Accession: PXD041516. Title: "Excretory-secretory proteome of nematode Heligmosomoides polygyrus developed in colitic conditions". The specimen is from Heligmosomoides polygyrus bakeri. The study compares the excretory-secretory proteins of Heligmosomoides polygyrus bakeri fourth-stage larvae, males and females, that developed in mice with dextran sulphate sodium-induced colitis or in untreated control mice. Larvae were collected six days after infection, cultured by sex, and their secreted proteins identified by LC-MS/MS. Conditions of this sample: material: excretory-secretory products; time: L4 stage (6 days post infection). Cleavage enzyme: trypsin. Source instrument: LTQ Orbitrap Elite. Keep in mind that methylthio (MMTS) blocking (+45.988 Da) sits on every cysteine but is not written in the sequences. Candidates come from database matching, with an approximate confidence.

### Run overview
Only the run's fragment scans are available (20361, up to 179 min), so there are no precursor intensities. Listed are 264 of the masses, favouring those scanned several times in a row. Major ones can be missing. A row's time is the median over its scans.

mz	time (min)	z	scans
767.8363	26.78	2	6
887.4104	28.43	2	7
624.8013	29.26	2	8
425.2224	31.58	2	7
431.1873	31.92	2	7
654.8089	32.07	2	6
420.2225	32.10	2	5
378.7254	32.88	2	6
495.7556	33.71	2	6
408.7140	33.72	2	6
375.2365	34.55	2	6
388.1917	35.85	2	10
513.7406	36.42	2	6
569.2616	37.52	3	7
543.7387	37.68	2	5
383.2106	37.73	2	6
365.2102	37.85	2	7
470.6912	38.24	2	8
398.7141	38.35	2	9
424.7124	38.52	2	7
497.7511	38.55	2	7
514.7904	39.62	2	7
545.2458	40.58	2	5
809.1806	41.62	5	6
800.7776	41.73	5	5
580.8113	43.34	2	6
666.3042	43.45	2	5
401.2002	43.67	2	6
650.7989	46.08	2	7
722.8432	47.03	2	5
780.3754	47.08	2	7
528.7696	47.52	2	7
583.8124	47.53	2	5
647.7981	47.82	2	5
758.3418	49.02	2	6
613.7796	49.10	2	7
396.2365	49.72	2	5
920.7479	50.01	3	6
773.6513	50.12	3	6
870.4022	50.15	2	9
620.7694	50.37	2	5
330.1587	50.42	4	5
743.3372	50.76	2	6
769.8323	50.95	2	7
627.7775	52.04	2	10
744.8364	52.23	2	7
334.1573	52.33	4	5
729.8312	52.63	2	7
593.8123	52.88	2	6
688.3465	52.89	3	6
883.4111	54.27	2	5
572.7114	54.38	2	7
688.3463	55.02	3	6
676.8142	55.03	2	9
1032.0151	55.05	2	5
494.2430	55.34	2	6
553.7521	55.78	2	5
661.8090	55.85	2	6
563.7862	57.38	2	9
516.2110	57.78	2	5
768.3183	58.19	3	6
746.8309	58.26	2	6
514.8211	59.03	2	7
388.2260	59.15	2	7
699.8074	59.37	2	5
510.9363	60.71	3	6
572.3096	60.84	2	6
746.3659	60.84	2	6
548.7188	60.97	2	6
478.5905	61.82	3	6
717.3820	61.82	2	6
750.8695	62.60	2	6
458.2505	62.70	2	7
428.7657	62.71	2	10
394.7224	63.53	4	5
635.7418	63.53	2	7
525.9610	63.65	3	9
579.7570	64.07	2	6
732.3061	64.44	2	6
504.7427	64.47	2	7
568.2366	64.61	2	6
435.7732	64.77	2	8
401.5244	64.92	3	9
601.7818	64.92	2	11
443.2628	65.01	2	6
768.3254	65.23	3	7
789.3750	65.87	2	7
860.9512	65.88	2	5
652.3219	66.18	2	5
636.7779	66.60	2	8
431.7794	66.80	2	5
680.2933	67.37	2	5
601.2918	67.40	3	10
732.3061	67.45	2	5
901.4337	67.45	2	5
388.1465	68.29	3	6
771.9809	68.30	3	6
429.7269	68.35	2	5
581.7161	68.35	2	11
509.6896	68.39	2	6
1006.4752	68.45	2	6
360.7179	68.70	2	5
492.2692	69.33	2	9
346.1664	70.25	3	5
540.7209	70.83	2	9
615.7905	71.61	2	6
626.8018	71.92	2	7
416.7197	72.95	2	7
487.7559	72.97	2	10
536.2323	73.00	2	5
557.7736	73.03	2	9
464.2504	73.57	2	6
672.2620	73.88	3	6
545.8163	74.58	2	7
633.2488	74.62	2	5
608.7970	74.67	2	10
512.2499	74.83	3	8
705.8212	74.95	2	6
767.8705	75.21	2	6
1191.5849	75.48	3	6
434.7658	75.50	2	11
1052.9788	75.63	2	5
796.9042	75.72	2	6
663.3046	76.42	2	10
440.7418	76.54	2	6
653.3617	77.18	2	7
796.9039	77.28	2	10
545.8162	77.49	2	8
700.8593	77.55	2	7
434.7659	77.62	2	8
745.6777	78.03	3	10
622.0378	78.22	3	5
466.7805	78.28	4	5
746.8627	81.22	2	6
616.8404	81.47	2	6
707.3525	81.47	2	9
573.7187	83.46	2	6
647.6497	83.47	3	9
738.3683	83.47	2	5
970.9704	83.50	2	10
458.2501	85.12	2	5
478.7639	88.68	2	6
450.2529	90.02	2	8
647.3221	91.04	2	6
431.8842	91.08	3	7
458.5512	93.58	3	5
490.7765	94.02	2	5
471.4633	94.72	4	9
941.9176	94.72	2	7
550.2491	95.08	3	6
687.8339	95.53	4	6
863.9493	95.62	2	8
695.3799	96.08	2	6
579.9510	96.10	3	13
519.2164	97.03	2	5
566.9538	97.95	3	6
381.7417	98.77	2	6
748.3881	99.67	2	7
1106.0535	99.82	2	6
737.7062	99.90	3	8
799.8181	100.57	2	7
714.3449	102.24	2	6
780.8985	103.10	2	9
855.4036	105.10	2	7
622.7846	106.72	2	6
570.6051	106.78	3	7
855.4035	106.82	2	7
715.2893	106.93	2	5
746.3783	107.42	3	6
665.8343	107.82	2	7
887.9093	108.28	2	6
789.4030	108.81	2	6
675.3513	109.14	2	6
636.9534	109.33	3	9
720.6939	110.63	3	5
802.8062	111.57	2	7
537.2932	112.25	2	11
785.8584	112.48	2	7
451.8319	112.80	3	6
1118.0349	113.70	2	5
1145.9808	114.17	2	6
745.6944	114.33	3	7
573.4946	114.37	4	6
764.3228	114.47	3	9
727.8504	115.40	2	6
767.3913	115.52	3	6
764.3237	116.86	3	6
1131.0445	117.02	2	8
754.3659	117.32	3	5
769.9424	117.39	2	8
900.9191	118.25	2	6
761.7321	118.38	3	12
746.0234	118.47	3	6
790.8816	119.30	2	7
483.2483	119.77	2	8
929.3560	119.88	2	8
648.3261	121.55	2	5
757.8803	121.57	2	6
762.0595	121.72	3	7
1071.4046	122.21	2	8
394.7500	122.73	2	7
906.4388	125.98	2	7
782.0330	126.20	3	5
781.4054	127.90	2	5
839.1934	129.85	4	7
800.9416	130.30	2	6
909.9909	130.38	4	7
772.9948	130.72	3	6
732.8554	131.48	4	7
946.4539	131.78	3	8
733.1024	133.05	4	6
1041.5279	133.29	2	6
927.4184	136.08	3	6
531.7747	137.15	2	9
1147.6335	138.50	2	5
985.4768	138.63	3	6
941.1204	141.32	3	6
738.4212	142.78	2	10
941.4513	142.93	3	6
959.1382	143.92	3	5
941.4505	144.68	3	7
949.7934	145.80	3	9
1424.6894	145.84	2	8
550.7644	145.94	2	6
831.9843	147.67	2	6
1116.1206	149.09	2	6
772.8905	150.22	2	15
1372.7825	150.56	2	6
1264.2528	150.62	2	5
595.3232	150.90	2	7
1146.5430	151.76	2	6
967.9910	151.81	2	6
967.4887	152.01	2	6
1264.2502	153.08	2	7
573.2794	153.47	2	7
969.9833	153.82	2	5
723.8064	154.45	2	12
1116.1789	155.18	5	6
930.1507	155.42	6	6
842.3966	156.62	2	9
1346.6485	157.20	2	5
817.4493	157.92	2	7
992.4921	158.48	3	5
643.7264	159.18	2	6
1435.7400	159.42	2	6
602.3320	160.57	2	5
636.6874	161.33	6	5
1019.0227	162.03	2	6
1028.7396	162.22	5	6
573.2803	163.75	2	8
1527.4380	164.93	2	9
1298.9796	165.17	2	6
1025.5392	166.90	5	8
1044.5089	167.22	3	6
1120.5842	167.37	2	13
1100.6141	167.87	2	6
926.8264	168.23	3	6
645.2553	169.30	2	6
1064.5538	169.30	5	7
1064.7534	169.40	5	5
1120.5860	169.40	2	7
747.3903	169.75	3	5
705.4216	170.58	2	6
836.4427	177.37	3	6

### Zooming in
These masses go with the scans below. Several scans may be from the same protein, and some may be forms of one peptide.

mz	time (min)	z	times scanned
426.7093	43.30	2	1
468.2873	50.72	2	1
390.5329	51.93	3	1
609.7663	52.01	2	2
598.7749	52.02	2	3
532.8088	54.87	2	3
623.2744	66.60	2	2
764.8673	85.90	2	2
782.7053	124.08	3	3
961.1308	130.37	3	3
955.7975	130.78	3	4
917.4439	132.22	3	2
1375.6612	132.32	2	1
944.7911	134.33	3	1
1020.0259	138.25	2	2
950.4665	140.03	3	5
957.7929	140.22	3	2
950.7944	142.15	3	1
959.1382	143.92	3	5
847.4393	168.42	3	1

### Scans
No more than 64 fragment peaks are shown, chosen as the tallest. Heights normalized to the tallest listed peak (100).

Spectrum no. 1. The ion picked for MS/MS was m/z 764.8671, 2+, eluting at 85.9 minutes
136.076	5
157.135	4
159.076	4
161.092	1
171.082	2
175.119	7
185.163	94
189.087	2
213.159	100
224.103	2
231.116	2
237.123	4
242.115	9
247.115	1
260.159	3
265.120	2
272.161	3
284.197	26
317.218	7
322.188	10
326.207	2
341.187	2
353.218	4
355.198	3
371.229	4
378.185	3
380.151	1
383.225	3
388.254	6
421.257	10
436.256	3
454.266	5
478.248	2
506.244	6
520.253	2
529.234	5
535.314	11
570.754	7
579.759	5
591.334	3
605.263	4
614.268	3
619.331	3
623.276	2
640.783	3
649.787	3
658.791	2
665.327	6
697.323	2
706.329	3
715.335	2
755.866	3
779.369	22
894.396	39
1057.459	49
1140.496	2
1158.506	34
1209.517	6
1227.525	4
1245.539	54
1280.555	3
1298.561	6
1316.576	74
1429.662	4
Putative IDs:
1) VLASTYDNEDVFR - 0.99
From: GLOBIN domain-containing protein (HPBE_LOCUS7986, A0A183FL83)
Annotation: 175.119 y1 | 322.188 y2 | 421.257 y3 | 665.327 y5 | 779.369 y6 | 894.396 y7 | 1057.459 y8 | 529.234 y8++ | 1158.506 y9 | 579.759 y9++ | 1245.539 y10 | 623.276 y10++ | 1316.576 y11 | 658.791 y11++ | 1429.662 y12 | 715.335 y12++ | 213.159 b2 | 284.197 b3 | 371.229 b4 | 1140.496 y9-H2O | 570.754 y9-H2O++ | 1227.525 y10-H2O | 614.268 y10-H2O++ | 1298.561 y11-H2O | 649.787 y11-H2O++ | 706.329 y12-H2O++ | 353.218 b4-H2O | 454.266 b5-H2O | 185.163 a2 | 755.866 precursor-H2O++ | 159.076 int AS | 161.092 int ST-CO | 189.087 int ST | 237.123 int TY-CO | 265.120 int TY | 272.161 int LAS | 136.076 imm(Y)

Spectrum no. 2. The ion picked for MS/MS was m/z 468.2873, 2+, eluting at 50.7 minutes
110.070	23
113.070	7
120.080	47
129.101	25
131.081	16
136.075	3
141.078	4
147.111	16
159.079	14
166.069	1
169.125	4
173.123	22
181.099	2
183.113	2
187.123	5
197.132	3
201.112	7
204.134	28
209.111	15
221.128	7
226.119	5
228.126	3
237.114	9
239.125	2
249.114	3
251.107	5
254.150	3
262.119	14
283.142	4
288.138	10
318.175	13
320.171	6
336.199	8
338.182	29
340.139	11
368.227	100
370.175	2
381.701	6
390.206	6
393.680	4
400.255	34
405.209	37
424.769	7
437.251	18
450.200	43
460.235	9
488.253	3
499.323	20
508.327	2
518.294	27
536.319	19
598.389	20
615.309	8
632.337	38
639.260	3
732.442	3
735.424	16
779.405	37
Putative IDs:
1) SLHVVPVGK - 0.99
From: GLOBIN domain-containing protein (HPBE_LOCUS7986, A0A183FL83)
Annotation: 147.111 y1 | 204.134 y2 | 400.255 y4 | 499.323 y5 | 598.389 y6 | 368.227 y7++ | 424.769 y8++ | 338.182 b3 | 437.251 b4 | 536.319 b5 | 732.442 b7 | 129.101 y1-H2O | 183.113 b2-H2O | 320.171 b3-H2O | 508.327 a5 | 254.150 int PVG | 110.070 imm(H)

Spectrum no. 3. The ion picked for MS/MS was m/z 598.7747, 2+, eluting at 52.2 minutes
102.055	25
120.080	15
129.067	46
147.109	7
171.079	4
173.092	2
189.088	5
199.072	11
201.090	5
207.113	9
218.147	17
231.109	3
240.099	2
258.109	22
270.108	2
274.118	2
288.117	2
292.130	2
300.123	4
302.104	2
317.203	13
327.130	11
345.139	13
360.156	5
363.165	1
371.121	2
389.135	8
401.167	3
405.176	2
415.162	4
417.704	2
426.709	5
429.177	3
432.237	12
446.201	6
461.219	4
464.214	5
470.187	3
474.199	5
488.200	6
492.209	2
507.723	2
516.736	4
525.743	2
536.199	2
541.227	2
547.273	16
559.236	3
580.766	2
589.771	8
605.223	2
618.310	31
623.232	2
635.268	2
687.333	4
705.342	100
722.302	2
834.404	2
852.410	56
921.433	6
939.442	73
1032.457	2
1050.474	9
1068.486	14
Putative IDs:
1) GAESFSADDVAK - 0.99
From: GLOBIN domain-containing protein (HPBE_LOCUS7986, A0A183FL83)
Annotation: 218.147 y2 | 547.273 y5 | 618.310 y6 | 705.342 y7 | 852.410 y8 | 426.709 y8++ | 939.442 y9 | 1068.486 y10 | 129.067 b2 | 258.109 b3 | 345.139 b4 | 492.209 b5 | 687.333 y7-H2O | 834.404 y8-H2O | 417.704 y8-H2O++ | 921.433 y9-H2O | 461.219 y9-H2O++ | 1050.474 y10-H2O | 525.743 y10-H2O++ | 240.099 b3-H2O | 327.130 b4-H2O | 474.199 b5-H2O | 464.214 a5 | 589.771 precursor-H2O++ | 270.108 int AES-H2O | 288.117 int AES | 401.167 int ADDV | 102.055 imm(E) | 120.080 imm(F)

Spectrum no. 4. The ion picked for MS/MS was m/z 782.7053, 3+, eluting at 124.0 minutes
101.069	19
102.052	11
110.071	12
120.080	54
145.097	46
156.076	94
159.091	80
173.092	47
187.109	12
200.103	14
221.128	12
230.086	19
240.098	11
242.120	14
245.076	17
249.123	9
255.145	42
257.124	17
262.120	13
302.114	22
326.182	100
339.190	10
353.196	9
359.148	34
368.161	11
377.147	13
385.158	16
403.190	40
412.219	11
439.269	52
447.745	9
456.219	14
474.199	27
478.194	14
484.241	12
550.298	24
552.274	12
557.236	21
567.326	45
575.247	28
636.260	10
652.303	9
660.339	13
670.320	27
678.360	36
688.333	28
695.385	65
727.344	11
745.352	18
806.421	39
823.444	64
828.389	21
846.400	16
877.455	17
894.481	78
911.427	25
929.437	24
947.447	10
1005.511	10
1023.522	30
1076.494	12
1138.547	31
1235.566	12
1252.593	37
Putative IDs:
1) TAWDTLGTTFNDEAQQQLAVH - 0.99
From: GLOBIN domain-containing protein (HPBE_LOCUS7986, A0A183FL83)
Annotation: 156.076 y1 | 255.145 y2 | 326.182 y3 | 439.269 y4 | 567.326 y5 | 695.385 y6 | 823.444 y7 | 894.481 y8 | 447.745 y8++ | 1023.522 y9 | 1138.547 y10 | 1252.593 y11 | 173.092 b2 | 474.199 b4 | 575.247 b5 | 688.333 b6 | 745.352 b7 | 846.400 b8 | 947.447 b9 | 550.298 y5-NH3 | 678.360 y6-NH3 | 806.421 y7-NH3 | 877.455 y8-NH3 | 1005.511 y9-H2O | 1235.566 y11-NH3 | 557.236 b5-H2O | 670.320 b6-H2O | 727.344 b7-H2O | 828.389 b8-H2O | 929.437 b9-H2O | 145.097 a2 | 660.339 a6 | 200.103 int AQ | 221.128 int TF-CO | 245.076 int DE | 249.123 int TF | 257.124 int QQ | 262.120 int FN | 302.114 int WD | 377.147 int FND | 456.219 int AQQQ | 478.194 int TFND | 101.069 imm(Q) | 110.071 imm(H) | 120.080 imm(F) | 159.091 imm(W)

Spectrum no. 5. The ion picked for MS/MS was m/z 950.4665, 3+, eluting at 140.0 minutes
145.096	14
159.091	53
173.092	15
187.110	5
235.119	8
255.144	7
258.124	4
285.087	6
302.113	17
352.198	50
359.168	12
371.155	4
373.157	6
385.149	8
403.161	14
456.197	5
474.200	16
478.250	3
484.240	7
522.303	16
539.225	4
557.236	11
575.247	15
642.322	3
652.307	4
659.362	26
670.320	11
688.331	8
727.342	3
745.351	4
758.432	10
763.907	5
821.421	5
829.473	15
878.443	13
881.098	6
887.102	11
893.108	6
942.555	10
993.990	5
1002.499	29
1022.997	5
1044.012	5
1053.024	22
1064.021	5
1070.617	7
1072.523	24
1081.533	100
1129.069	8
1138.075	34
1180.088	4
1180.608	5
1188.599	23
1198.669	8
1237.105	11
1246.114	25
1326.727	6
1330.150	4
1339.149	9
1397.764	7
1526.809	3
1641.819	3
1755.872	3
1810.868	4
Compared with scan 4, the neutral mass is about 503.28 Da heavier. Recurring here: that scan's b2, b4, b5, b6 and b7. Shifted by that mass: that scan's y1 to 659.362 (y6 here), y2 to 758.432 (y7 here), y3 to 829.473 (y8 here), y4 to 942.555 (y9 here), y5 to 1070.617 (y10 here).
Putative IDs:
1) TAWDTLGTTFNDEAQQQLAVHGLPHV - 0.99
From: GLOBIN domain-containing protein (HPBE_LOCUS7986, A0A183FL83)
Annotation: 255.144 y2 | 352.198 y3 | 522.303 y5 | 659.362 y6 | 758.432 y7 | 829.473 y8 | 942.555 y9 | 1070.617 y10 | 1198.669 y11 | 1326.727 y12 | 1397.764 y13 | 1526.809 y14 | 763.907 y14++ | 1641.819 y15 | 821.421 y15++ | 1755.872 y16 | 878.443 y16++ | 1002.499 y18++ | 1053.024 y19++ | 1081.533 y20++ | 1138.075 y21++ | 1188.599 y22++ | 1246.114 y23++ | 1339.149 y24++ | 893.108 y24+++ | 173.092 b2 | 359.168 b3 | 474.200 b4 | 575.247 b5 | 688.331 b6 | 745.351 b7 | 993.990 y18-NH3++ | 1044.012 y19-H2O++ | 1072.523 y20-H2O++ | 1129.069 y21-H2O++ | 1180.088 y22-NH3++ | 1237.105 y23-H2O++ | 1330.150 y24-H2O++ | 557.236 b5-H2O | 670.320 b6-H2O | 727.342 b7-H2O | 145.096 a2 | 235.119 int PH | 258.124 int AW | 302.113 int WD | 385.149 int WDT-H2O | 403.161 int WDT | 159.091 imm(W)

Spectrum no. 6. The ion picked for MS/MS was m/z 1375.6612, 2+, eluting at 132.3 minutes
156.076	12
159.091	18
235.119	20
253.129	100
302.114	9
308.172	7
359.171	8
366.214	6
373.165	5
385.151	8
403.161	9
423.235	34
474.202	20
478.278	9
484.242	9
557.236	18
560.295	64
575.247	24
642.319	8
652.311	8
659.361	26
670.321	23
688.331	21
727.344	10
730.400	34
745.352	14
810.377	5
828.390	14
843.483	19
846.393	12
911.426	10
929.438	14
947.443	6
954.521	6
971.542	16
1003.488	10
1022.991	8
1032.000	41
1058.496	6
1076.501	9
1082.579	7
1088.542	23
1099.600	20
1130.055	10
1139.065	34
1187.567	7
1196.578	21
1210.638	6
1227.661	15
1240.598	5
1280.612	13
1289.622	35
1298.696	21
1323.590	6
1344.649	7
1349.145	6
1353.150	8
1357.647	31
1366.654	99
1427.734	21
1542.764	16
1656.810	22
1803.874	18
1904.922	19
Relative to scan 5, the neutral mass is about 99.07 Da lighter. Shared peaks include that scan's b3, b4, b5, b6 and b7. Moved by the same mass: scan 5's y2 to 156.076 (y1 here), y3 to 253.129 (y2 here), y5 to 423.235 (y4 here), y6 to 560.295 (y5 here), y7 to 659.361 (y6 here).
Putative IDs:
1) TAWDTLGTTFNDEAQQQLAVHGLPH - 0.99
From: GLOBIN domain-containing protein (HPBE_LOCUS7986, A0A183FL83)
Annotation: 156.076 y1 | 253.129 y2 | 366.214 y3 | 423.235 y4 | 560.295 y5 | 659.361 y6 | 730.400 y7 | 843.483 y8 | 971.542 y9 | 1099.600 y10 | 1227.661 y11 | 1298.696 y12 | 1427.734 y13 | 1542.764 y14 | 1656.810 y15 | 1803.874 y16 | 1904.922 y17 | 1003.488 y18++ | 1032.000 y19++ | 1088.542 y20++ | 1139.065 y21++ | 1196.578 y22++ | 1289.622 y23++ | 359.171 b3 | 474.202 b4 | 575.247 b5 | 688.331 b6 | 745.352 b7 | 846.393 b8 | 947.443 b9 | 1323.590 b12 | 235.119 y2-H2O | 954.521 y9-NH3 | 1082.579 y10-NH3 | 1210.638 y11-NH3 | 1022.991 y19-H2O++ | 1130.055 y21-H2O++ | 1187.567 y22-H2O++ | 1280.612 y23-H2O++ | 557.236 b5-H2O | 670.321 b6-H2O | 727.344 b7-H2O | 828.390 b8-H2O | 929.438 b9-H2O | 1076.501 b10-H2O | 1240.598 b23-H2O++ | 1366.654 precursor-H2O++ | 302.114 int WD | 308.172 int AVH | 385.151 int WDT-H2O | 403.161 int WDT | 159.091 imm(W)

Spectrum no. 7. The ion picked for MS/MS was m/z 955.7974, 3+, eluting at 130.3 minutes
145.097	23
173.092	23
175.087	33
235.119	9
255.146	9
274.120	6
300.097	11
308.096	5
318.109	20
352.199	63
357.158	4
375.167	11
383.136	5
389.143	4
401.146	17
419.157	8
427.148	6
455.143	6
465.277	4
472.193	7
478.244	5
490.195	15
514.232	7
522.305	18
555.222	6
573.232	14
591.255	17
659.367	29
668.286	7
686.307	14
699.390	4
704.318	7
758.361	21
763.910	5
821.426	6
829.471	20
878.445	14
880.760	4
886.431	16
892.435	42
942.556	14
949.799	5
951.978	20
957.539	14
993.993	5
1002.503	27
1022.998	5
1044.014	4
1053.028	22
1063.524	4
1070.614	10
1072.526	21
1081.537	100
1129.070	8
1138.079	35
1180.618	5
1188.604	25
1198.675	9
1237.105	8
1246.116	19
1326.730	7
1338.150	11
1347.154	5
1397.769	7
Relative to scan 5, this peptide measures about 15.99 Da heavier. Recurring here: that scan's y15++, y16++, y18++, y19++, y20++, y21++, y22++ and y23++. Shifted by that mass, divided by the ion's charge: that scan's b3 to 375.167, b4 to 490.195, y24++ to 1347.154.
Putative IDs:
1) TAW(+15.99)DTLGTTFNDEAQQQLAVHGLPHV - 0.90
From: GLOBIN domain-containing protein (HPBE_LOCUS7986, A0A183FL83)
Annotation: 255.146 y2 | 352.199 y3 | 522.305 y5 | 659.367 y6 | 829.471 y8 | 942.556 y9 | 1070.614 y10 | 1198.675 y11 | 1326.730 y12 | 1397.769 y13 | 699.390 y13++ | 763.910 y14++ | 821.426 y15++ | 878.445 y16++ | 951.978 y17++ | 1002.503 y18++ | 1053.028 y19++ | 1081.537 y20++ | 1138.079 y21++ | 1188.604 y22++ | 1246.116 y23++ | 1347.154 y24++ | 173.092 b2 | 375.167 b3 | 490.195 b4 | 993.993 y18-NH3++ | 1044.014 y19-H2O++ | 1072.526 y20-H2O++ | 1129.070 y21-H2O++ | 1237.105 y23-H2O++ | 1338.150 y24-H2O++ | 357.158 b3-H2O | 573.232 b5-H2O | 145.097 a2 | 949.799 precursor-H2O+++ | 235.119 int PH | 274.120 int AW(+15.99) | 318.109 int W(+15.99)D | 401.146 int W(+15.99)DT-H2O | 419.157 int W(+15.99)DT

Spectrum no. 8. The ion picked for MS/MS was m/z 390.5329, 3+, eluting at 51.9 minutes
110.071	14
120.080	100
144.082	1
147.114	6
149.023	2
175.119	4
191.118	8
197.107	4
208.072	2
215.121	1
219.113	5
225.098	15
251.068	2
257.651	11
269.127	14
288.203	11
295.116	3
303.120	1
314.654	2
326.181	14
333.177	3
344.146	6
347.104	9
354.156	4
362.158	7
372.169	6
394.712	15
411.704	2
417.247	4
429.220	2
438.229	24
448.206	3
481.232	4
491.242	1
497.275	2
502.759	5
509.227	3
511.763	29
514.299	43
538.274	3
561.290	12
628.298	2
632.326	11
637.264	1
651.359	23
Putative IDs:
1) FFSHHPELR - 0.99
From: GLOBIN domain-containing protein (HPBE_LOCUS7986, A0A183FL83)
Annotation: 175.119 y1 | 288.203 y2 | 417.247 y3 | 514.299 y4 | 257.651 y4++ | 651.359 y5 | 326.181 y5++ | 394.712 y6++ | 438.229 y7++ | 511.763 y8++ | 497.275 y4-NH3 | 429.220 y7-H2O++ | 502.759 y8-H2O++ | 225.098 int SH | 344.146 int SHH-H2O | 354.156 int FSH-H2O | 362.158 int SHH | 372.169 int FSH | 509.227 int FSHH | 110.071 imm(H) | 120.080 imm(F)

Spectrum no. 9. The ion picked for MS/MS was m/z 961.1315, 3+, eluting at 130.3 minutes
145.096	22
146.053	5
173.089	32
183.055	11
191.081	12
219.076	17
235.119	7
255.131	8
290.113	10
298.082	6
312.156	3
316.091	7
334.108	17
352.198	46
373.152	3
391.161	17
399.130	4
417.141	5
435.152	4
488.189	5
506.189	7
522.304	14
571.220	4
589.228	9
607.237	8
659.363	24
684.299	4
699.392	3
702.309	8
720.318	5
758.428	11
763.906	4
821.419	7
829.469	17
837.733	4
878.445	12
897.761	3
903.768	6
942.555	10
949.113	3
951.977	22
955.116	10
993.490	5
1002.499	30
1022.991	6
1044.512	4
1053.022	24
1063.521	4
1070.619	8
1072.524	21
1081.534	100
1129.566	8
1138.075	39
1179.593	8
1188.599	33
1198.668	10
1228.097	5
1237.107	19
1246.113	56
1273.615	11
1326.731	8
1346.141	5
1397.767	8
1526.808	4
Compared with scan 5, the neutral mass is about 31.99 Da heavier. Shared peaks include that scan's y15++, y16++, y18++, y19++, y20++, y21++, y22++ and y23++. Moved by the same mass, divided by the ion's charge: scan 5's b3 to 391.161, b4 to 506.189, b5 to 607.237, b6 to 720.318, y24+++ to 903.768.
Putative IDs:
1) TAW(+31.99)DTLGTTFNDEAQQQLAVHGLPHV - 0.90
From: GLOBIN domain-containing protein (HPBE_LOCUS7986, A0A183FL83)
Annotation: 352.198 y3 | 522.304 y5 | 659.363 y6 | 758.428 y7 | 829.469 y8 | 942.555 y9 | 1070.619 y10 | 1198.668 y11 | 1326.731 y12 | 1397.767 y13 | 699.392 y13++ | 1526.808 y14 | 763.906 y14++ | 821.419 y15++ | 878.445 y16++ | 951.977 y17++ | 1002.499 y18++ | 1053.022 y19++ | 1081.534 y20++ | 1138.075 y21++ | 1188.599 y22++ | 1246.113 y23++ | 903.768 y24+++ | 173.089 b2 | 391.161 b3 | 506.189 b4 | 607.237 b5 | 720.318 b6 | 993.490 y18-H2O++ | 1044.512 y19-NH3++ | 1072.524 y20-H2O++ | 1129.566 y21-NH3++ | 1179.593 y22-H2O++ | 1237.107 y23-H2O++ | 1346.141 y24-H2O++ | 373.152 b3-H2O | 589.228 b5-H2O | 702.309 b6-H2O | 145.096 a2 | 955.116 precursor-H2O+++ | 235.119 int PH | 290.113 int AW(+31.99) | 417.141 int W(+31.99)DT-H2O | 435.152 int W(+31.99)DT

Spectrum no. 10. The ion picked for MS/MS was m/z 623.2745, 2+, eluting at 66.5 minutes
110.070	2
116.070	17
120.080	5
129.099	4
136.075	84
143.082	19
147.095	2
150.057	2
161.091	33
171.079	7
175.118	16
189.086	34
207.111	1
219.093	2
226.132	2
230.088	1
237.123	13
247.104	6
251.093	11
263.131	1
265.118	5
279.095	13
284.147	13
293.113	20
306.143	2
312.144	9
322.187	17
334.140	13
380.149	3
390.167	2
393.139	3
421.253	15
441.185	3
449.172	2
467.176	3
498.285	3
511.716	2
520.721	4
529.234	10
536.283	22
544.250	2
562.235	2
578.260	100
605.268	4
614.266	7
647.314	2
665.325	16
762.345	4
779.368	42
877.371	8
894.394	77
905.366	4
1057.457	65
Against scan 1, this peptide measures about 283.19 Da lighter. Recurring here: that scan's y1, y2, y3, y5, y6, y7, y8 and y8++.
Putative IDs:
1) STYDNEDVFR - 0.99
From: GLOBIN domain-containing protein (HPBE_LOCUS7986, A0A183FL83)
Annotation: 175.118 y1 | 322.187 y2 | 421.253 y3 | 536.283 y4 | 665.325 y5 | 779.368 y6 | 894.394 y7 | 1057.457 y8 | 529.234 y8++ | 189.086 b2 | 467.176 b4 | 647.314 y5-H2O | 762.345 y6-NH3 | 877.371 y7-NH3 | 520.721 y8-NH3++ | 171.079 b2-H2O | 334.140 b3-H2O | 161.091 a2 | 614.266 precursor-H2O++ | 237.123 int TY-CO | 265.118 int TY | 279.095 int YD | 393.139 int YDN | 120.080 imm(F) | 136.075 imm(Y)

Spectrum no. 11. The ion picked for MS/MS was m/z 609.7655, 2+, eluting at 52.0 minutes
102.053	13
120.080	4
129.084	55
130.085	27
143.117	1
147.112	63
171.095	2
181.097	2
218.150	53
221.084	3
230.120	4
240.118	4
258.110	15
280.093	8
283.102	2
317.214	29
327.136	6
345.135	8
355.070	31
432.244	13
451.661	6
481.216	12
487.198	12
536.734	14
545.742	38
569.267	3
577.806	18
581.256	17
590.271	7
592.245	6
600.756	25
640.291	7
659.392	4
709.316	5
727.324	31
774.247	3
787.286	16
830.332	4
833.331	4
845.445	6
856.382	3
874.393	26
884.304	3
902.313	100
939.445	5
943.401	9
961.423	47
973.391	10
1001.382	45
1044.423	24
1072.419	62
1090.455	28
Against scan 3, this peptide measures about 21.98 Da heavier. The peaks in common include scan 3's b3 and y2. Shifted by that mass: scan 3's y6 to 640.291, y7 to 727.324, y8 to 874.393, y9 to 961.423, y10 to 1090.455.
Putative IDs:
1) GAESFSADDVAK, carrying a sodium ion in place of a proton (+21.982 Da) at an undetermined site - 0.90
From: GLOBIN domain-containing protein (HPBE_LOCUS7986, A0A183FL83)
Annotation: 147.112 y1 | 218.150 y2 | 317.214 y3 | 432.244 y4 | 640.291 y6 | 727.324 y7 | 874.393 y8 | 961.423 y9 | 481.216 y9++ | 1090.455 y10 | 545.742 y10++ | 581.256 y11++ | 258.110 b3 | 787.286 b8 | 902.313 b9 | 1001.382 b10 | 1072.419 b11 | 130.085 y1-NH3 | 709.316 y7-H2O | 856.382 y8-H2O | 536.734 y10-H2O++ | 884.304 b9-H2O | 973.391 a10 | 1044.423 a11 | 600.756 precursor-H2O++ | 120.080 imm(F)

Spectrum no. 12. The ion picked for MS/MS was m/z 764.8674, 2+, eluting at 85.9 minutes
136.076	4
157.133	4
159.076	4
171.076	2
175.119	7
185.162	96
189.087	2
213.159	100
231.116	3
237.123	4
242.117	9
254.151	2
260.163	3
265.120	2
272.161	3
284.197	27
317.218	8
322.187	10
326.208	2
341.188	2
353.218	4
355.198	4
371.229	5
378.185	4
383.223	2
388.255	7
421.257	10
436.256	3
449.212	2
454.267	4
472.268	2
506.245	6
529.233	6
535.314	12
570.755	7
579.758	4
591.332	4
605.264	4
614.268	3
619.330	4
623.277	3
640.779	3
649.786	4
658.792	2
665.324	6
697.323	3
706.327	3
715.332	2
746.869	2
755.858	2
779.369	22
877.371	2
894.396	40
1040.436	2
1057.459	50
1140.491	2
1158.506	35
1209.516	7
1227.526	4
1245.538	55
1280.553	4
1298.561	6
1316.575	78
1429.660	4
The same precursor as scan 1 and at about the same time. Recurring here: that scan's y9, y9++, y10, y10++, y11, y11++, y12 and y12++.
Putative IDs:
1) VLASTYDNEDVFR - 0.99
From: GLOBIN domain-containing protein (HPBE_LOCUS7986, A0A183FL83)
Annotation: 175.119 y1 | 322.187 y2 | 421.257 y3 | 665.324 y5 | 779.369 y6 | 894.396 y7 | 1057.459 y8 | 529.233 y8++ | 1158.506 y9 | 579.758 y9++ | 1245.538 y10 | 623.277 y10++ | 1316.575 y11 | 658.792 y11++ | 1429.660 y12 | 715.332 y12++ | 213.159 b2 | 284.197 b3 | 371.229 b4 | 877.371 y7-NH3 | 1040.436 y8-NH3 | 1140.491 y9-H2O | 570.755 y9-H2O++ | 1227.526 y10-H2O | 614.268 y10-H2O++ | 1298.561 y11-H2O | 649.786 y11-H2O++ | 706.327 y12-H2O++ | 353.218 b4-H2O | 454.267 b5-H2O | 185.162 a2 | 755.858 precursor-H2O++ | 159.076 int AS | 171.076 int ST-H2O | 189.087 int ST | 237.123 int TY-CO | 254.151 int LAS-H2O | 265.120 int TY | 272.161 int LAS | 136.076 imm(Y)

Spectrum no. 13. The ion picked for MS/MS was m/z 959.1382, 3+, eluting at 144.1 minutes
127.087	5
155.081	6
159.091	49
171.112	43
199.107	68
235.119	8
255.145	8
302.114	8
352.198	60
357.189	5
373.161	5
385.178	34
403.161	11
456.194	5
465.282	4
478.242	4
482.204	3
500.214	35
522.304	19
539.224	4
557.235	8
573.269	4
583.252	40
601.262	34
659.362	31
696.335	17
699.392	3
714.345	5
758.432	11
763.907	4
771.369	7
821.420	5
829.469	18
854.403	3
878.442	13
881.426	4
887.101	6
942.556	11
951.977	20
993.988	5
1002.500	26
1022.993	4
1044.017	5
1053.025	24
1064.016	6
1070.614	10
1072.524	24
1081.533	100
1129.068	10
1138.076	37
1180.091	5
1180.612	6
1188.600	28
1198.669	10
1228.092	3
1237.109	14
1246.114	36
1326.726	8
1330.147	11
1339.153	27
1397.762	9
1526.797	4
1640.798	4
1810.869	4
Against scan 5, the neutral mass is about 26.02 Da heavier. Shared peaks include that scan's y16++, y18++, y19++, y20++, y21++, y22++, y23++ and y24++. Shifted by that mass: that scan's b2 to 199.107, b4 to 500.214, b5 to 601.262, b6 to 714.345, b7 to 771.369.
Putative IDs:
1) (+26.02)-TAWDTLGTTFNDEAQQQLAVHGLPHV - 0.70
From: GLOBIN domain-containing protein (HPBE_LOCUS7986, A0A183FL83), if the peptide is right
Annotation: 255.145 y2 | 352.198 y3 | 465.282 y4 | 522.304 y5 | 659.362 y6 | 758.432 y7 | 829.469 y8 | 942.556 y9 | 1070.614 y10 | 1198.669 y11 | 1326.726 y12 | 1397.762 y13 | 699.392 y13++ | 1526.797 y14 | 763.907 y14++ | 821.420 y15++ | 878.442 y16++ | 951.977 y17++ | 1002.500 y18++ | 1053.025 y19++ | 1081.533 y20++ | 1138.076 y21++ | 1188.600 y22++ | 1246.114 y23++ | 1339.153 y24++ | 199.107 b2 | 500.214 b4 | 601.262 b5 | 714.345 b6 | 771.369 b7 | 993.988 y18-NH3++ | 1044.017 y19-H2O++ | 1072.524 y20-H2O++ | 1129.068 y21-H2O++ | 1180.091 y22-NH3++ | 1237.109 y23-H2O++ | 1330.147 y24-H2O++ | 482.204 b4-H2O | 583.252 b5-H2O | 696.335 b6-H2O | 854.403 b8-H2O | 171.112 a2 | 357.189 a3 | 573.269 a5 | 235.119 int PH | 302.114 int WD | 403.161 int WDT | 159.091 imm(W)

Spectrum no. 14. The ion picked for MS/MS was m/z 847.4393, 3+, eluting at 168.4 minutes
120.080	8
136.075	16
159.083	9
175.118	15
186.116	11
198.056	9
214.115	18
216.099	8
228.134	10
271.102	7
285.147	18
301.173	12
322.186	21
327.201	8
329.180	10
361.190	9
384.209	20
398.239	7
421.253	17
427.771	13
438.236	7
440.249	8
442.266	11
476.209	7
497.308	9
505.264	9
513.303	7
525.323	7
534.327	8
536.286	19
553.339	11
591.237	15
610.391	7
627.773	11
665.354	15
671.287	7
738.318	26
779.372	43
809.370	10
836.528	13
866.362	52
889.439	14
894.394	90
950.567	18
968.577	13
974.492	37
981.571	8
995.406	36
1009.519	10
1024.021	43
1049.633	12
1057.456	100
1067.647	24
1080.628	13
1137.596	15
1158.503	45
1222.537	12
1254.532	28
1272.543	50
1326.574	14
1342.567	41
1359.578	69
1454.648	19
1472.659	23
Putative IDs:
1) QGNSLLLAVNVLASTYDNEDVFR as its M+2 isotope - 0.85
From: GLOBIN domain-containing protein (HPBE_LOCUS7986, A0A183FL83)
Annotation: 175.118 y1 | 322.186 y2 | 421.253 y3 | 536.286 y4 | 779.372 y6 | 894.394 y7 | 1057.456 y8 | 1158.503 y9 | 327.201 int NVL | 398.239 int LAVN | 120.080 imm(F) | 136.075 imm(Y)

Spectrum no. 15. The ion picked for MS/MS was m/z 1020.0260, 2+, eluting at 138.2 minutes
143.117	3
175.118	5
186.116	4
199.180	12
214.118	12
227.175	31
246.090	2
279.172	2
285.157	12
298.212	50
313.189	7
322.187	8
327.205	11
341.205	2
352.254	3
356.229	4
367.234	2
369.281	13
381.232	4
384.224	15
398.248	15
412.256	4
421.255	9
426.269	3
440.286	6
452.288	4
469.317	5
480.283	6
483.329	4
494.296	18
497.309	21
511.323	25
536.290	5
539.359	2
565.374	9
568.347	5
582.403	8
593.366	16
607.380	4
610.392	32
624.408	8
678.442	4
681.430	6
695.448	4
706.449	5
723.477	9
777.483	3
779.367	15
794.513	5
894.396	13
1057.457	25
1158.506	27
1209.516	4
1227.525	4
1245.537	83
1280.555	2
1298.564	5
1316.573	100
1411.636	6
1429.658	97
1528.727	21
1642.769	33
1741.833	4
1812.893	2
Compared with scan 12, the neutral mass is about 510.32 Da heavier. Shared peaks include scan 12's y3, y6, y7, y8, y9, y10, y11 and y12. Shifted by that mass: scan 12's b2 to 723.477 (b7 here), b3 to 794.513 (b8 here).
Putative IDs:
1) LLAVNVLASTYDNEDVFR - 0.99
From: GLOBIN domain-containing protein (HPBE_LOCUS7986, A0A183FL83)
Annotation: 175.118 y1 | 322.187 y2 | 421.255 y3 | 779.367 y6 | 894.396 y7 | 1057.457 y8 | 1158.506 y9 | 1245.537 y10 | 1316.573 y11 | 1429.658 y12 | 1528.727 y13 | 1642.769 y14 | 1741.833 y15 | 227.175 b2 | 298.212 b3 | 511.323 b5 | 610.392 b6 | 723.477 b7 | 794.513 b8 | 1227.525 y10-H2O | 1298.564 y11-H2O | 1411.636 y12-H2O | 494.296 b5-NH3 | 593.366 b6-NH3 | 706.449 b7-NH3 | 777.483 b8-NH3 | 199.180 a2 | 483.329 a5 | 214.118 int VN | 285.157 int AVN | 313.189 int VNV | 327.205 int NVL | 384.224 int AVNV | 426.269 int VNVL

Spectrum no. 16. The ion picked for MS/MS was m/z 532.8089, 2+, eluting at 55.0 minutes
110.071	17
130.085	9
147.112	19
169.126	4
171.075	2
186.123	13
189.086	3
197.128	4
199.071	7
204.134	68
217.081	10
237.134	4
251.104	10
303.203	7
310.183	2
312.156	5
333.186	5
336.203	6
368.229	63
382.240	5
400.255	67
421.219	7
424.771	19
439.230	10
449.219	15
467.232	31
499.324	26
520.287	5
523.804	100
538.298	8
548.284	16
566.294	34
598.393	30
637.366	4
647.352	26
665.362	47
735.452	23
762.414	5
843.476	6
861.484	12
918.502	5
Against scan 2, this peptide measures about 129.04 Da heavier. The peaks in common include that scan's y1, y2, y4, y5, y6, y7++ and y8++. Moved by the same mass: that scan's b4 to 566.294 (b5 here), b5 to 665.362 (b6 here), b7 to 861.484 (b8 here).
Putative IDs:
1) ESLHVVPVGK - 0.99
From: GLOBIN domain-containing protein (HPBE_LOCUS7986, A0A183FL83)
Annotation: 147.112 y1 | 204.134 y2 | 303.203 y3 | 400.255 y4 | 499.324 y5 | 598.393 y6 | 735.452 y7 | 368.229 y7++ | 424.771 y8++ | 217.081 b2 | 566.294 b5 | 665.362 b6 | 333.186 b6++ | 762.414 b7 | 861.484 b8 | 918.502 b9 | 130.085 y1-NH3 | 186.123 y2-H2O | 199.071 b2-H2O | 312.156 b3-H2O | 449.219 b4-H2O | 548.284 b5-H2O | 647.352 b6-H2O | 843.476 b8-H2O | 189.086 a2 | 538.298 a5 | 637.366 a6 | 523.804 precursor-H2O++ | 197.128 int VP | 237.134 int HV | 336.203 int HVV | 110.071 imm(H)

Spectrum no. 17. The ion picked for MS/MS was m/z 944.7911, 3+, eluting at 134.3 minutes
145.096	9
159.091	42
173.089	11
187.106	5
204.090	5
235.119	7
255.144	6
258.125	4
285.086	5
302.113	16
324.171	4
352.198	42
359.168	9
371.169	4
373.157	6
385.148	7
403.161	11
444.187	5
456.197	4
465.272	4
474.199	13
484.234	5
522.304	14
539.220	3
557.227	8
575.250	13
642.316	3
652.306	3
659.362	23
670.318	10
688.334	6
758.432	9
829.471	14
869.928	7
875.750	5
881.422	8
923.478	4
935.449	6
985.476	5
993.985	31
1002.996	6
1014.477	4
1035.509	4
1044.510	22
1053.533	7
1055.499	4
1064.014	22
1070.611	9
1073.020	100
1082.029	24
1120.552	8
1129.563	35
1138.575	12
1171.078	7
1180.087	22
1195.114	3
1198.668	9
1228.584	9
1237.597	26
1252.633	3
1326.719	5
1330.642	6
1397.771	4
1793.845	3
Relative to scan 5, the neutral mass is about 17.03 Da lighter. The peaks in common include that scan's y5, y6, y7, y8, y10, y11, y12 and y13. Moved by the same mass, divided by the ion's charge: scan 5's y16++ to 869.928, y18++ to 993.985, y19++ to 1044.510, y20++ to 1073.020, y21++ to 1129.563.
Putative IDs:
1) TAWDTLGTTFN(-17.03)DEAQQQLAVHGLPHV - 0.70
From: GLOBIN domain-containing protein (HPBE_LOCUS7986, A0A183FL83), if the peptide is right
Annotation: 255.144 y2 | 352.198 y3 | 522.304 y5 | 659.362 y6 | 758.432 y7 | 829.471 y8 | 1070.611 y10 | 1198.668 y11 | 1326.719 y12 | 1397.771 y13 | 869.928 y16++ | 993.985 y18++ | 1044.510 y19++ | 1073.020 y20++ | 1129.563 y21++ | 1180.087 y22++ | 1237.597 y23++ | 1330.642 y24++ | 173.089 b2 | 359.168 b3 | 474.199 b4 | 575.250 b5 | 688.334 b6 | 985.476 y18-NH3++ | 1035.509 y19-H2O++ | 1064.014 y20-H2O++ | 1120.552 y21-H2O++ | 1171.078 y22-H2O++ | 1228.584 y23-H2O++ | 670.318 b6-H2O | 145.096 a2 | 235.119 int PH | 258.125 int AW | 302.113 int WD | 385.148 int WDT-H2O | 403.161 int WDT | 159.091 imm(W)

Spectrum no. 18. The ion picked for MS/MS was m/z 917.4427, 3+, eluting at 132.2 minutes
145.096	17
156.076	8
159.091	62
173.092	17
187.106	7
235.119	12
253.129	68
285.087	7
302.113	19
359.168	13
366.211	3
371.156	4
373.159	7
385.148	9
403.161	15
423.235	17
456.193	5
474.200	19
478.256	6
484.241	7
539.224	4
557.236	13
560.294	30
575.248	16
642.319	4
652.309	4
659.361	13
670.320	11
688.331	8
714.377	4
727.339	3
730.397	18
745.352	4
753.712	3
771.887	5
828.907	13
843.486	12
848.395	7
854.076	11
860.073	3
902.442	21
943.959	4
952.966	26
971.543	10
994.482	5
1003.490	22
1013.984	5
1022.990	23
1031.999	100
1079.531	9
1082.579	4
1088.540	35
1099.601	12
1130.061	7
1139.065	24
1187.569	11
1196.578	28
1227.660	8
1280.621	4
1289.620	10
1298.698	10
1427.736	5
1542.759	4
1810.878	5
Same neutral mass as scan 6, at another charge and at about the same time. The peaks in common include scan 6's y13, y14, y18++, y19++, y20++, y21++, y22++ and y23++.
Putative IDs:
1) TAWDTLGTTFNDEAQQQLAVHGLPH - 0.99
From: GLOBIN domain-containing protein (HPBE_LOCUS7986, A0A183FL83)
Annotation: 156.076 y1 | 253.129 y2 | 366.211 y3 | 423.235 y4 | 560.294 y5 | 659.361 y6 | 730.397 y7 | 843.486 y8 | 971.543 y9 | 1099.601 y10 | 1227.660 y11 | 1298.698 y12 | 1427.736 y13 | 714.377 y13++ | 1542.759 y14 | 771.887 y14++ | 828.907 y15++ | 902.442 y16++ | 952.966 y17++ | 1003.490 y18++ | 1031.999 y19++ | 1088.540 y20++ | 1139.065 y21++ | 1196.578 y22++ | 1289.620 y23++ | 173.092 b2 | 359.168 b3 | 474.200 b4 | 575.248 b5 | 688.331 b6 | 745.352 b7 | 235.119 y2-H2O | 1082.579 y10-NH3 | 943.959 y17-H2O++ | 994.482 y18-H2O++ | 1022.990 y19-H2O++ | 1079.531 y20-H2O++ | 1130.061 y21-H2O++ | 1187.569 y22-H2O++ | 1280.621 y23-H2O++ | 456.193 b4-H2O | 557.236 b5-H2O | 670.320 b6-H2O | 727.339 b7-H2O | 145.096 a2 | 302.113 int WD | 385.148 int WDT-H2O | 403.161 int WDT | 159.091 imm(W)

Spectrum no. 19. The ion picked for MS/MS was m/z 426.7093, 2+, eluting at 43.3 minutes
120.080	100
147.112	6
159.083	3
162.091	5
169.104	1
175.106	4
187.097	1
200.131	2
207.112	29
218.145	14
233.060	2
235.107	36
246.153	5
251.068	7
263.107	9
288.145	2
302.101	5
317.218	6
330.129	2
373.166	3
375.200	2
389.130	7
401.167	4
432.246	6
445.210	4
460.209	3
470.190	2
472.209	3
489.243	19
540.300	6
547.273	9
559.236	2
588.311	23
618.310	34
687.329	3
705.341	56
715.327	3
Relative to scan 3, the neutral mass is about 344.13 Da lighter. The peaks in common include that scan's y5, y6 and y7.
Putative IDs:
1) FSADDVAK - 0.99
From: GLOBIN domain-containing protein (HPBE_LOCUS7986, A0A183FL83)
Annotation: 147.112 y1 | 317.218 y3 | 432.246 y4 | 547.273 y5 | 618.310 y6 | 705.341 y7 | 235.107 b2 | 687.329 y7-H2O | 207.112 a2 | 330.129 int DDV | 389.130 int SADD | 401.167 int ADDV | 120.080 imm(F)

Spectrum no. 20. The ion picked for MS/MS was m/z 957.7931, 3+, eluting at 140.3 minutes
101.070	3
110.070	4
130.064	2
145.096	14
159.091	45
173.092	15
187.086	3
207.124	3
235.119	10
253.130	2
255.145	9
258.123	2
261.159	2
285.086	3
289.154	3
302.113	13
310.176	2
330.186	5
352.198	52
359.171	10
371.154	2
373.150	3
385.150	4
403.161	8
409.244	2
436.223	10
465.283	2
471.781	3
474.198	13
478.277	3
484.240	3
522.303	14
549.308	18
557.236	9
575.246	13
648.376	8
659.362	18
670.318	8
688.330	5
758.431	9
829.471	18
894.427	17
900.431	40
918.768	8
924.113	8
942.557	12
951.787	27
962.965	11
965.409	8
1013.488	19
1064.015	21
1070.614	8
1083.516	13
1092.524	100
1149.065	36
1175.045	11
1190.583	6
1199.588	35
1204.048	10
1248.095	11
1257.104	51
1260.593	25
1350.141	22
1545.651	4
Against scan 5, this peptide measures about 21.98 Da heavier. Shared peaks include scan 5's y2, y3, y5, y6, y7, y8, y9 and y10. Moved by the same mass, divided by the ion's charge: that scan's y18++ to 1013.488, y19++ to 1064.015, y20++ to 1092.524, y21++ to 1149.065, y22++ to 1199.588.
Putative IDs:
1) TAWDTLGTTFNDEAQQQLAVHGLPHV with a sodium ion in place of a proton (+21.982 Da); the site is not settled - 0.90
From: GLOBIN domain-containing protein (HPBE_LOCUS7986, A0A183FL83)
Annotation: 255.145 y2 | 352.198 y3 | 465.283 y4 | 522.303 y5 | 659.362 y6 | 330.186 y6++ | 758.431 y7 | 829.471 y8 | 942.557 y9 | 471.781 y9++ | 1070.614 y10 | 962.965 y17++ | 1013.488 y18++ | 1064.015 y19++ | 1092.524 y20++ | 1149.065 y21++ | 1199.588 y22++ | 1257.104 y23++ | 1350.141 y24++ | 900.431 y24+++ | 924.113 y25+++ | 173.092 b2 | 359.171 b3 | 474.198 b4 | 575.246 b5 | 688.330 b6 | 1545.651 b14 | 1204.048 b22++ | 1260.593 b23++ | 1083.516 y20-H2O++ | 1190.583 y22-H2O++ | 1248.095 y23-H2O++ | 557.236 b5-H2O | 670.318 b6-H2O | 145.096 a2 | 951.787 precursor-H2O+++ | 207.124 int PH-CO | 235.119 int PH | 258.123 int AW | 302.113 int WD | 373.150 int AWD | 385.150 int WDT-H2O | 403.161 int WDT | 101.070 imm(Q) | 110.070 imm(H) | 159.091 imm(W)

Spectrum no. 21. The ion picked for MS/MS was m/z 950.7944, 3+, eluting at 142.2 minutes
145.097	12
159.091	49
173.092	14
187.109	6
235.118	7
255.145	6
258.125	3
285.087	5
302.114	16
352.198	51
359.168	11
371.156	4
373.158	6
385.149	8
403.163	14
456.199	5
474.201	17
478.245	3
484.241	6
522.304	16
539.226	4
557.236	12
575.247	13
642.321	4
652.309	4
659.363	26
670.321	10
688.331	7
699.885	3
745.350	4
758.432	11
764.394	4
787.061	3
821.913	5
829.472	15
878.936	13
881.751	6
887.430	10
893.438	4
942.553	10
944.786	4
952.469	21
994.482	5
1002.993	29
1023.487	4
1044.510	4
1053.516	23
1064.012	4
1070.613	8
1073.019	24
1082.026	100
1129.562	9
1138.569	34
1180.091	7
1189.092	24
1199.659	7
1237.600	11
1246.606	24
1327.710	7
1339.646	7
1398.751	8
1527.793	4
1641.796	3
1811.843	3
Compared with scan 5, the neutral mass is about 0.98 Da heavier. Recurring here: scan 5's y2, y3, y5, y6, y7, y8, y9 and y10. Shifted by that mass, divided by the ion's charge: that scan's y11 to 1199.659, y12 to 1327.710, y13 to 1398.751, y14 to 1527.793, y14++ to 764.394.
Putative IDs:
1) TAWDTLGTTFNDEAQQ(+0.98)QLAVHGLPHV - 0.90
From: GLOBIN domain-containing protein (HPBE_LOCUS7986, A0A183FL83)
Annotation: 255.145 y2 | 352.198 y3 | 522.304 y5 | 659.363 y6 | 758.432 y7 | 829.472 y8 | 942.553 y9 | 1070.613 y10 | 1199.659 y11 | 1327.710 y12 | 1398.751 y13 | 699.885 y13++ | 1527.793 y14 | 764.394 y14++ | 821.913 y15++ | 878.936 y16++ | 952.469 y17++ | 1002.993 y18++ | 1053.516 y19++ | 1082.026 y20++ | 1138.569 y21++ | 1189.092 y22++ | 1246.606 y23++ | 1339.646 y24++ | 893.438 y24+++ | 173.092 b2 | 359.168 b3 | 474.201 b4 | 575.247 b5 | 688.331 b6 | 745.350 b7 | 994.482 y18-NH3++ | 1044.510 y19-H2O++ | 1073.019 y20-H2O++ | 1129.562 y21-H2O++ | 1180.091 y22-H2O++ | 1237.600 y23-H2O++ | 557.236 b5-H2O | 670.321 b6-H2O | 145.097 a2 | 944.786 precursor-H2O+++ | 235.118 int PH | 258.125 int AW | 302.114 int WD | 385.149 int WDT-H2O | 403.163 int WDT | 159.091 imm(W)

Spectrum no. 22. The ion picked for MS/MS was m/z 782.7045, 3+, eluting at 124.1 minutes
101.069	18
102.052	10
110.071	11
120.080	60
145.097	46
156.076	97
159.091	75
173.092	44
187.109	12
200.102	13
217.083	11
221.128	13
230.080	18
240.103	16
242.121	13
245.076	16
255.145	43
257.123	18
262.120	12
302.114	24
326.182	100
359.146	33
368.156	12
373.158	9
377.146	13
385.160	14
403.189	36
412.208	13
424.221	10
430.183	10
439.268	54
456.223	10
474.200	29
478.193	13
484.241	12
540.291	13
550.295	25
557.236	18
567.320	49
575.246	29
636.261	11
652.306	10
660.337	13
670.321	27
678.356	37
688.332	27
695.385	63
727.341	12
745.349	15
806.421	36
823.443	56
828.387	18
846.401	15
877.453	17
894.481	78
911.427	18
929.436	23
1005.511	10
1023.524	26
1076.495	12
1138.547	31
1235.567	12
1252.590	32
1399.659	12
Same precursor as scan 4 and at about the same time. Recurring here: scan 4's y4, y5, y6, y7, y8, y9, y10 and y11.
Putative IDs:
1) TAWDTLGTTFNDEAQQQLAVH - 0.99
From: GLOBIN domain-containing protein (HPBE_LOCUS7986, A0A183FL83)
Annotation: 156.076 y1 | 255.145 y2 | 326.182 y3 | 439.268 y4 | 567.320 y5 | 695.385 y6 | 823.443 y7 | 894.481 y8 | 1023.524 y9 | 1138.547 y10 | 1252.590 y11 | 1399.659 y12 | 173.092 b2 | 474.200 b4 | 575.246 b5 | 688.332 b6 | 745.349 b7 | 846.401 b8 | 550.295 y5-NH3 | 678.356 y6-NH3 | 806.421 y7-NH3 | 877.453 y8-NH3 | 1005.511 y9-H2O | 1235.567 y11-NH3 | 557.236 b5-H2O | 670.321 b6-H2O | 727.341 b7-H2O | 828.387 b8-H2O | 929.436 b9-H2O | 1076.495 b10-H2O | 145.097 a2 | 660.337 a6 | 200.102 int AQ | 217.083 int DT | 245.076 int DE | 257.123 int QQ | 262.120 int FN | 302.114 int WD | 377.146 int FND | 456.223 int AQQQ | 478.193 int TFND | 101.069 imm(Q) | 110.071 imm(H) | 120.080 imm(F) | 159.091 imm(W)

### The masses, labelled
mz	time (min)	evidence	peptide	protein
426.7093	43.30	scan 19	FSADDVAK	GLOBIN domain-containing protein (A0A183FL83)
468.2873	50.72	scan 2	SLHVVPVGK	GLOBIN domain-containing protein (A0A183FL83)
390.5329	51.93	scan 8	FFSHHPELR	GLOBIN domain-containing protein (A0A183FL83)
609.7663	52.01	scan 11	GAESFSADDVAK and a sodium ion in place of a proton (+21.982 Da), position not fixed by the fragments	GLOBIN domain-containing protein (A0A183FL83)
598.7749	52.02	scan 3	GAESFSADDVAK	GLOBIN domain-containing protein (A0A183FL83)
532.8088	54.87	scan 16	ESLHVVPVGK	GLOBIN domain-containing protein (A0A183FL83)
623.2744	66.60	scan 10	STYDNEDVFR	GLOBIN domain-containing protein (A0A183FL83)
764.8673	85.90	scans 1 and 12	VLASTYDNEDVFR	GLOBIN domain-containing protein (A0A183FL83)
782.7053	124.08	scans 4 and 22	TAWDTLGTTFNDEAQQQLAVH	GLOBIN domain-containing protein (A0A183FL83)
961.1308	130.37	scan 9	TAW(+31.99)DTLGTTFNDEAQQQLAVHGLPHV	GLOBIN domain-containing protein (A0A183FL83)
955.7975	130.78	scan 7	TAW(+15.99)DTLGTTFNDEAQQQLAVHGLPHV	GLOBIN domain-containing protein (A0A183FL83)
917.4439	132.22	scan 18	TAWDTLGTTFNDEAQQQLAVHGLPH	GLOBIN domain-containing protein (A0A183FL83)
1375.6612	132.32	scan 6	TAWDTLGTTFNDEAQQQLAVHGLPH	GLOBIN domain-containing protein (A0A183FL83)
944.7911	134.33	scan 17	TAWDTLGTTFN(-17.03)DEAQQQLAVHGLPHV (uncertain)	GLOBIN domain-containing protein (A0A183FL83), if the peptide is right
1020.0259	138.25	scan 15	LLAVNVLASTYDNEDVFR	GLOBIN domain-containing protein (A0A183FL83)
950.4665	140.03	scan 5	TAWDTLGTTFNDEAQQQLAVHGLPHV	GLOBIN domain-containing protein (A0A183FL83)
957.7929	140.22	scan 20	TAWDTLGTTFNDEAQQQLAVHGLPHV and a sodium ion in place of a proton (+21.982 Da), position not fixed by the fragments	GLOBIN domain-containing protein (A0A183FL83)
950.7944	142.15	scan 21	TAWDTLGTTFNDEAQQ(+0.98)QLAVHGLPHV	GLOBIN domain-containing protein (A0A183FL83)
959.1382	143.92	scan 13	(+26.02)-TAWDTLGTTFNDEAQQQLAVHGLPHV (uncertain)	GLOBIN domain-containing protein (A0A183FL83), if the peptide is right
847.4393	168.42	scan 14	QGNSLLLAVNVLASTYDNEDVFR as its M+2 isotope	GLOBIN domain-containing protein (A0A183FL83)

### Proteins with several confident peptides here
- Scans 1, 2, 3, 4, 5, 6, 7, 8, 9, 10, 11, 12, 14, 15, 16, 18, 19, 20, 21 and 22: 12 peptides of GLOBIN domain-containing protein (HPBE_LOCUS7986, A0A183FL83). These scans cover residues 2-11, 26-34, 39-50, 57-79 and 123-148 of its 148 residues. Scans 13 and 17 may belong here too.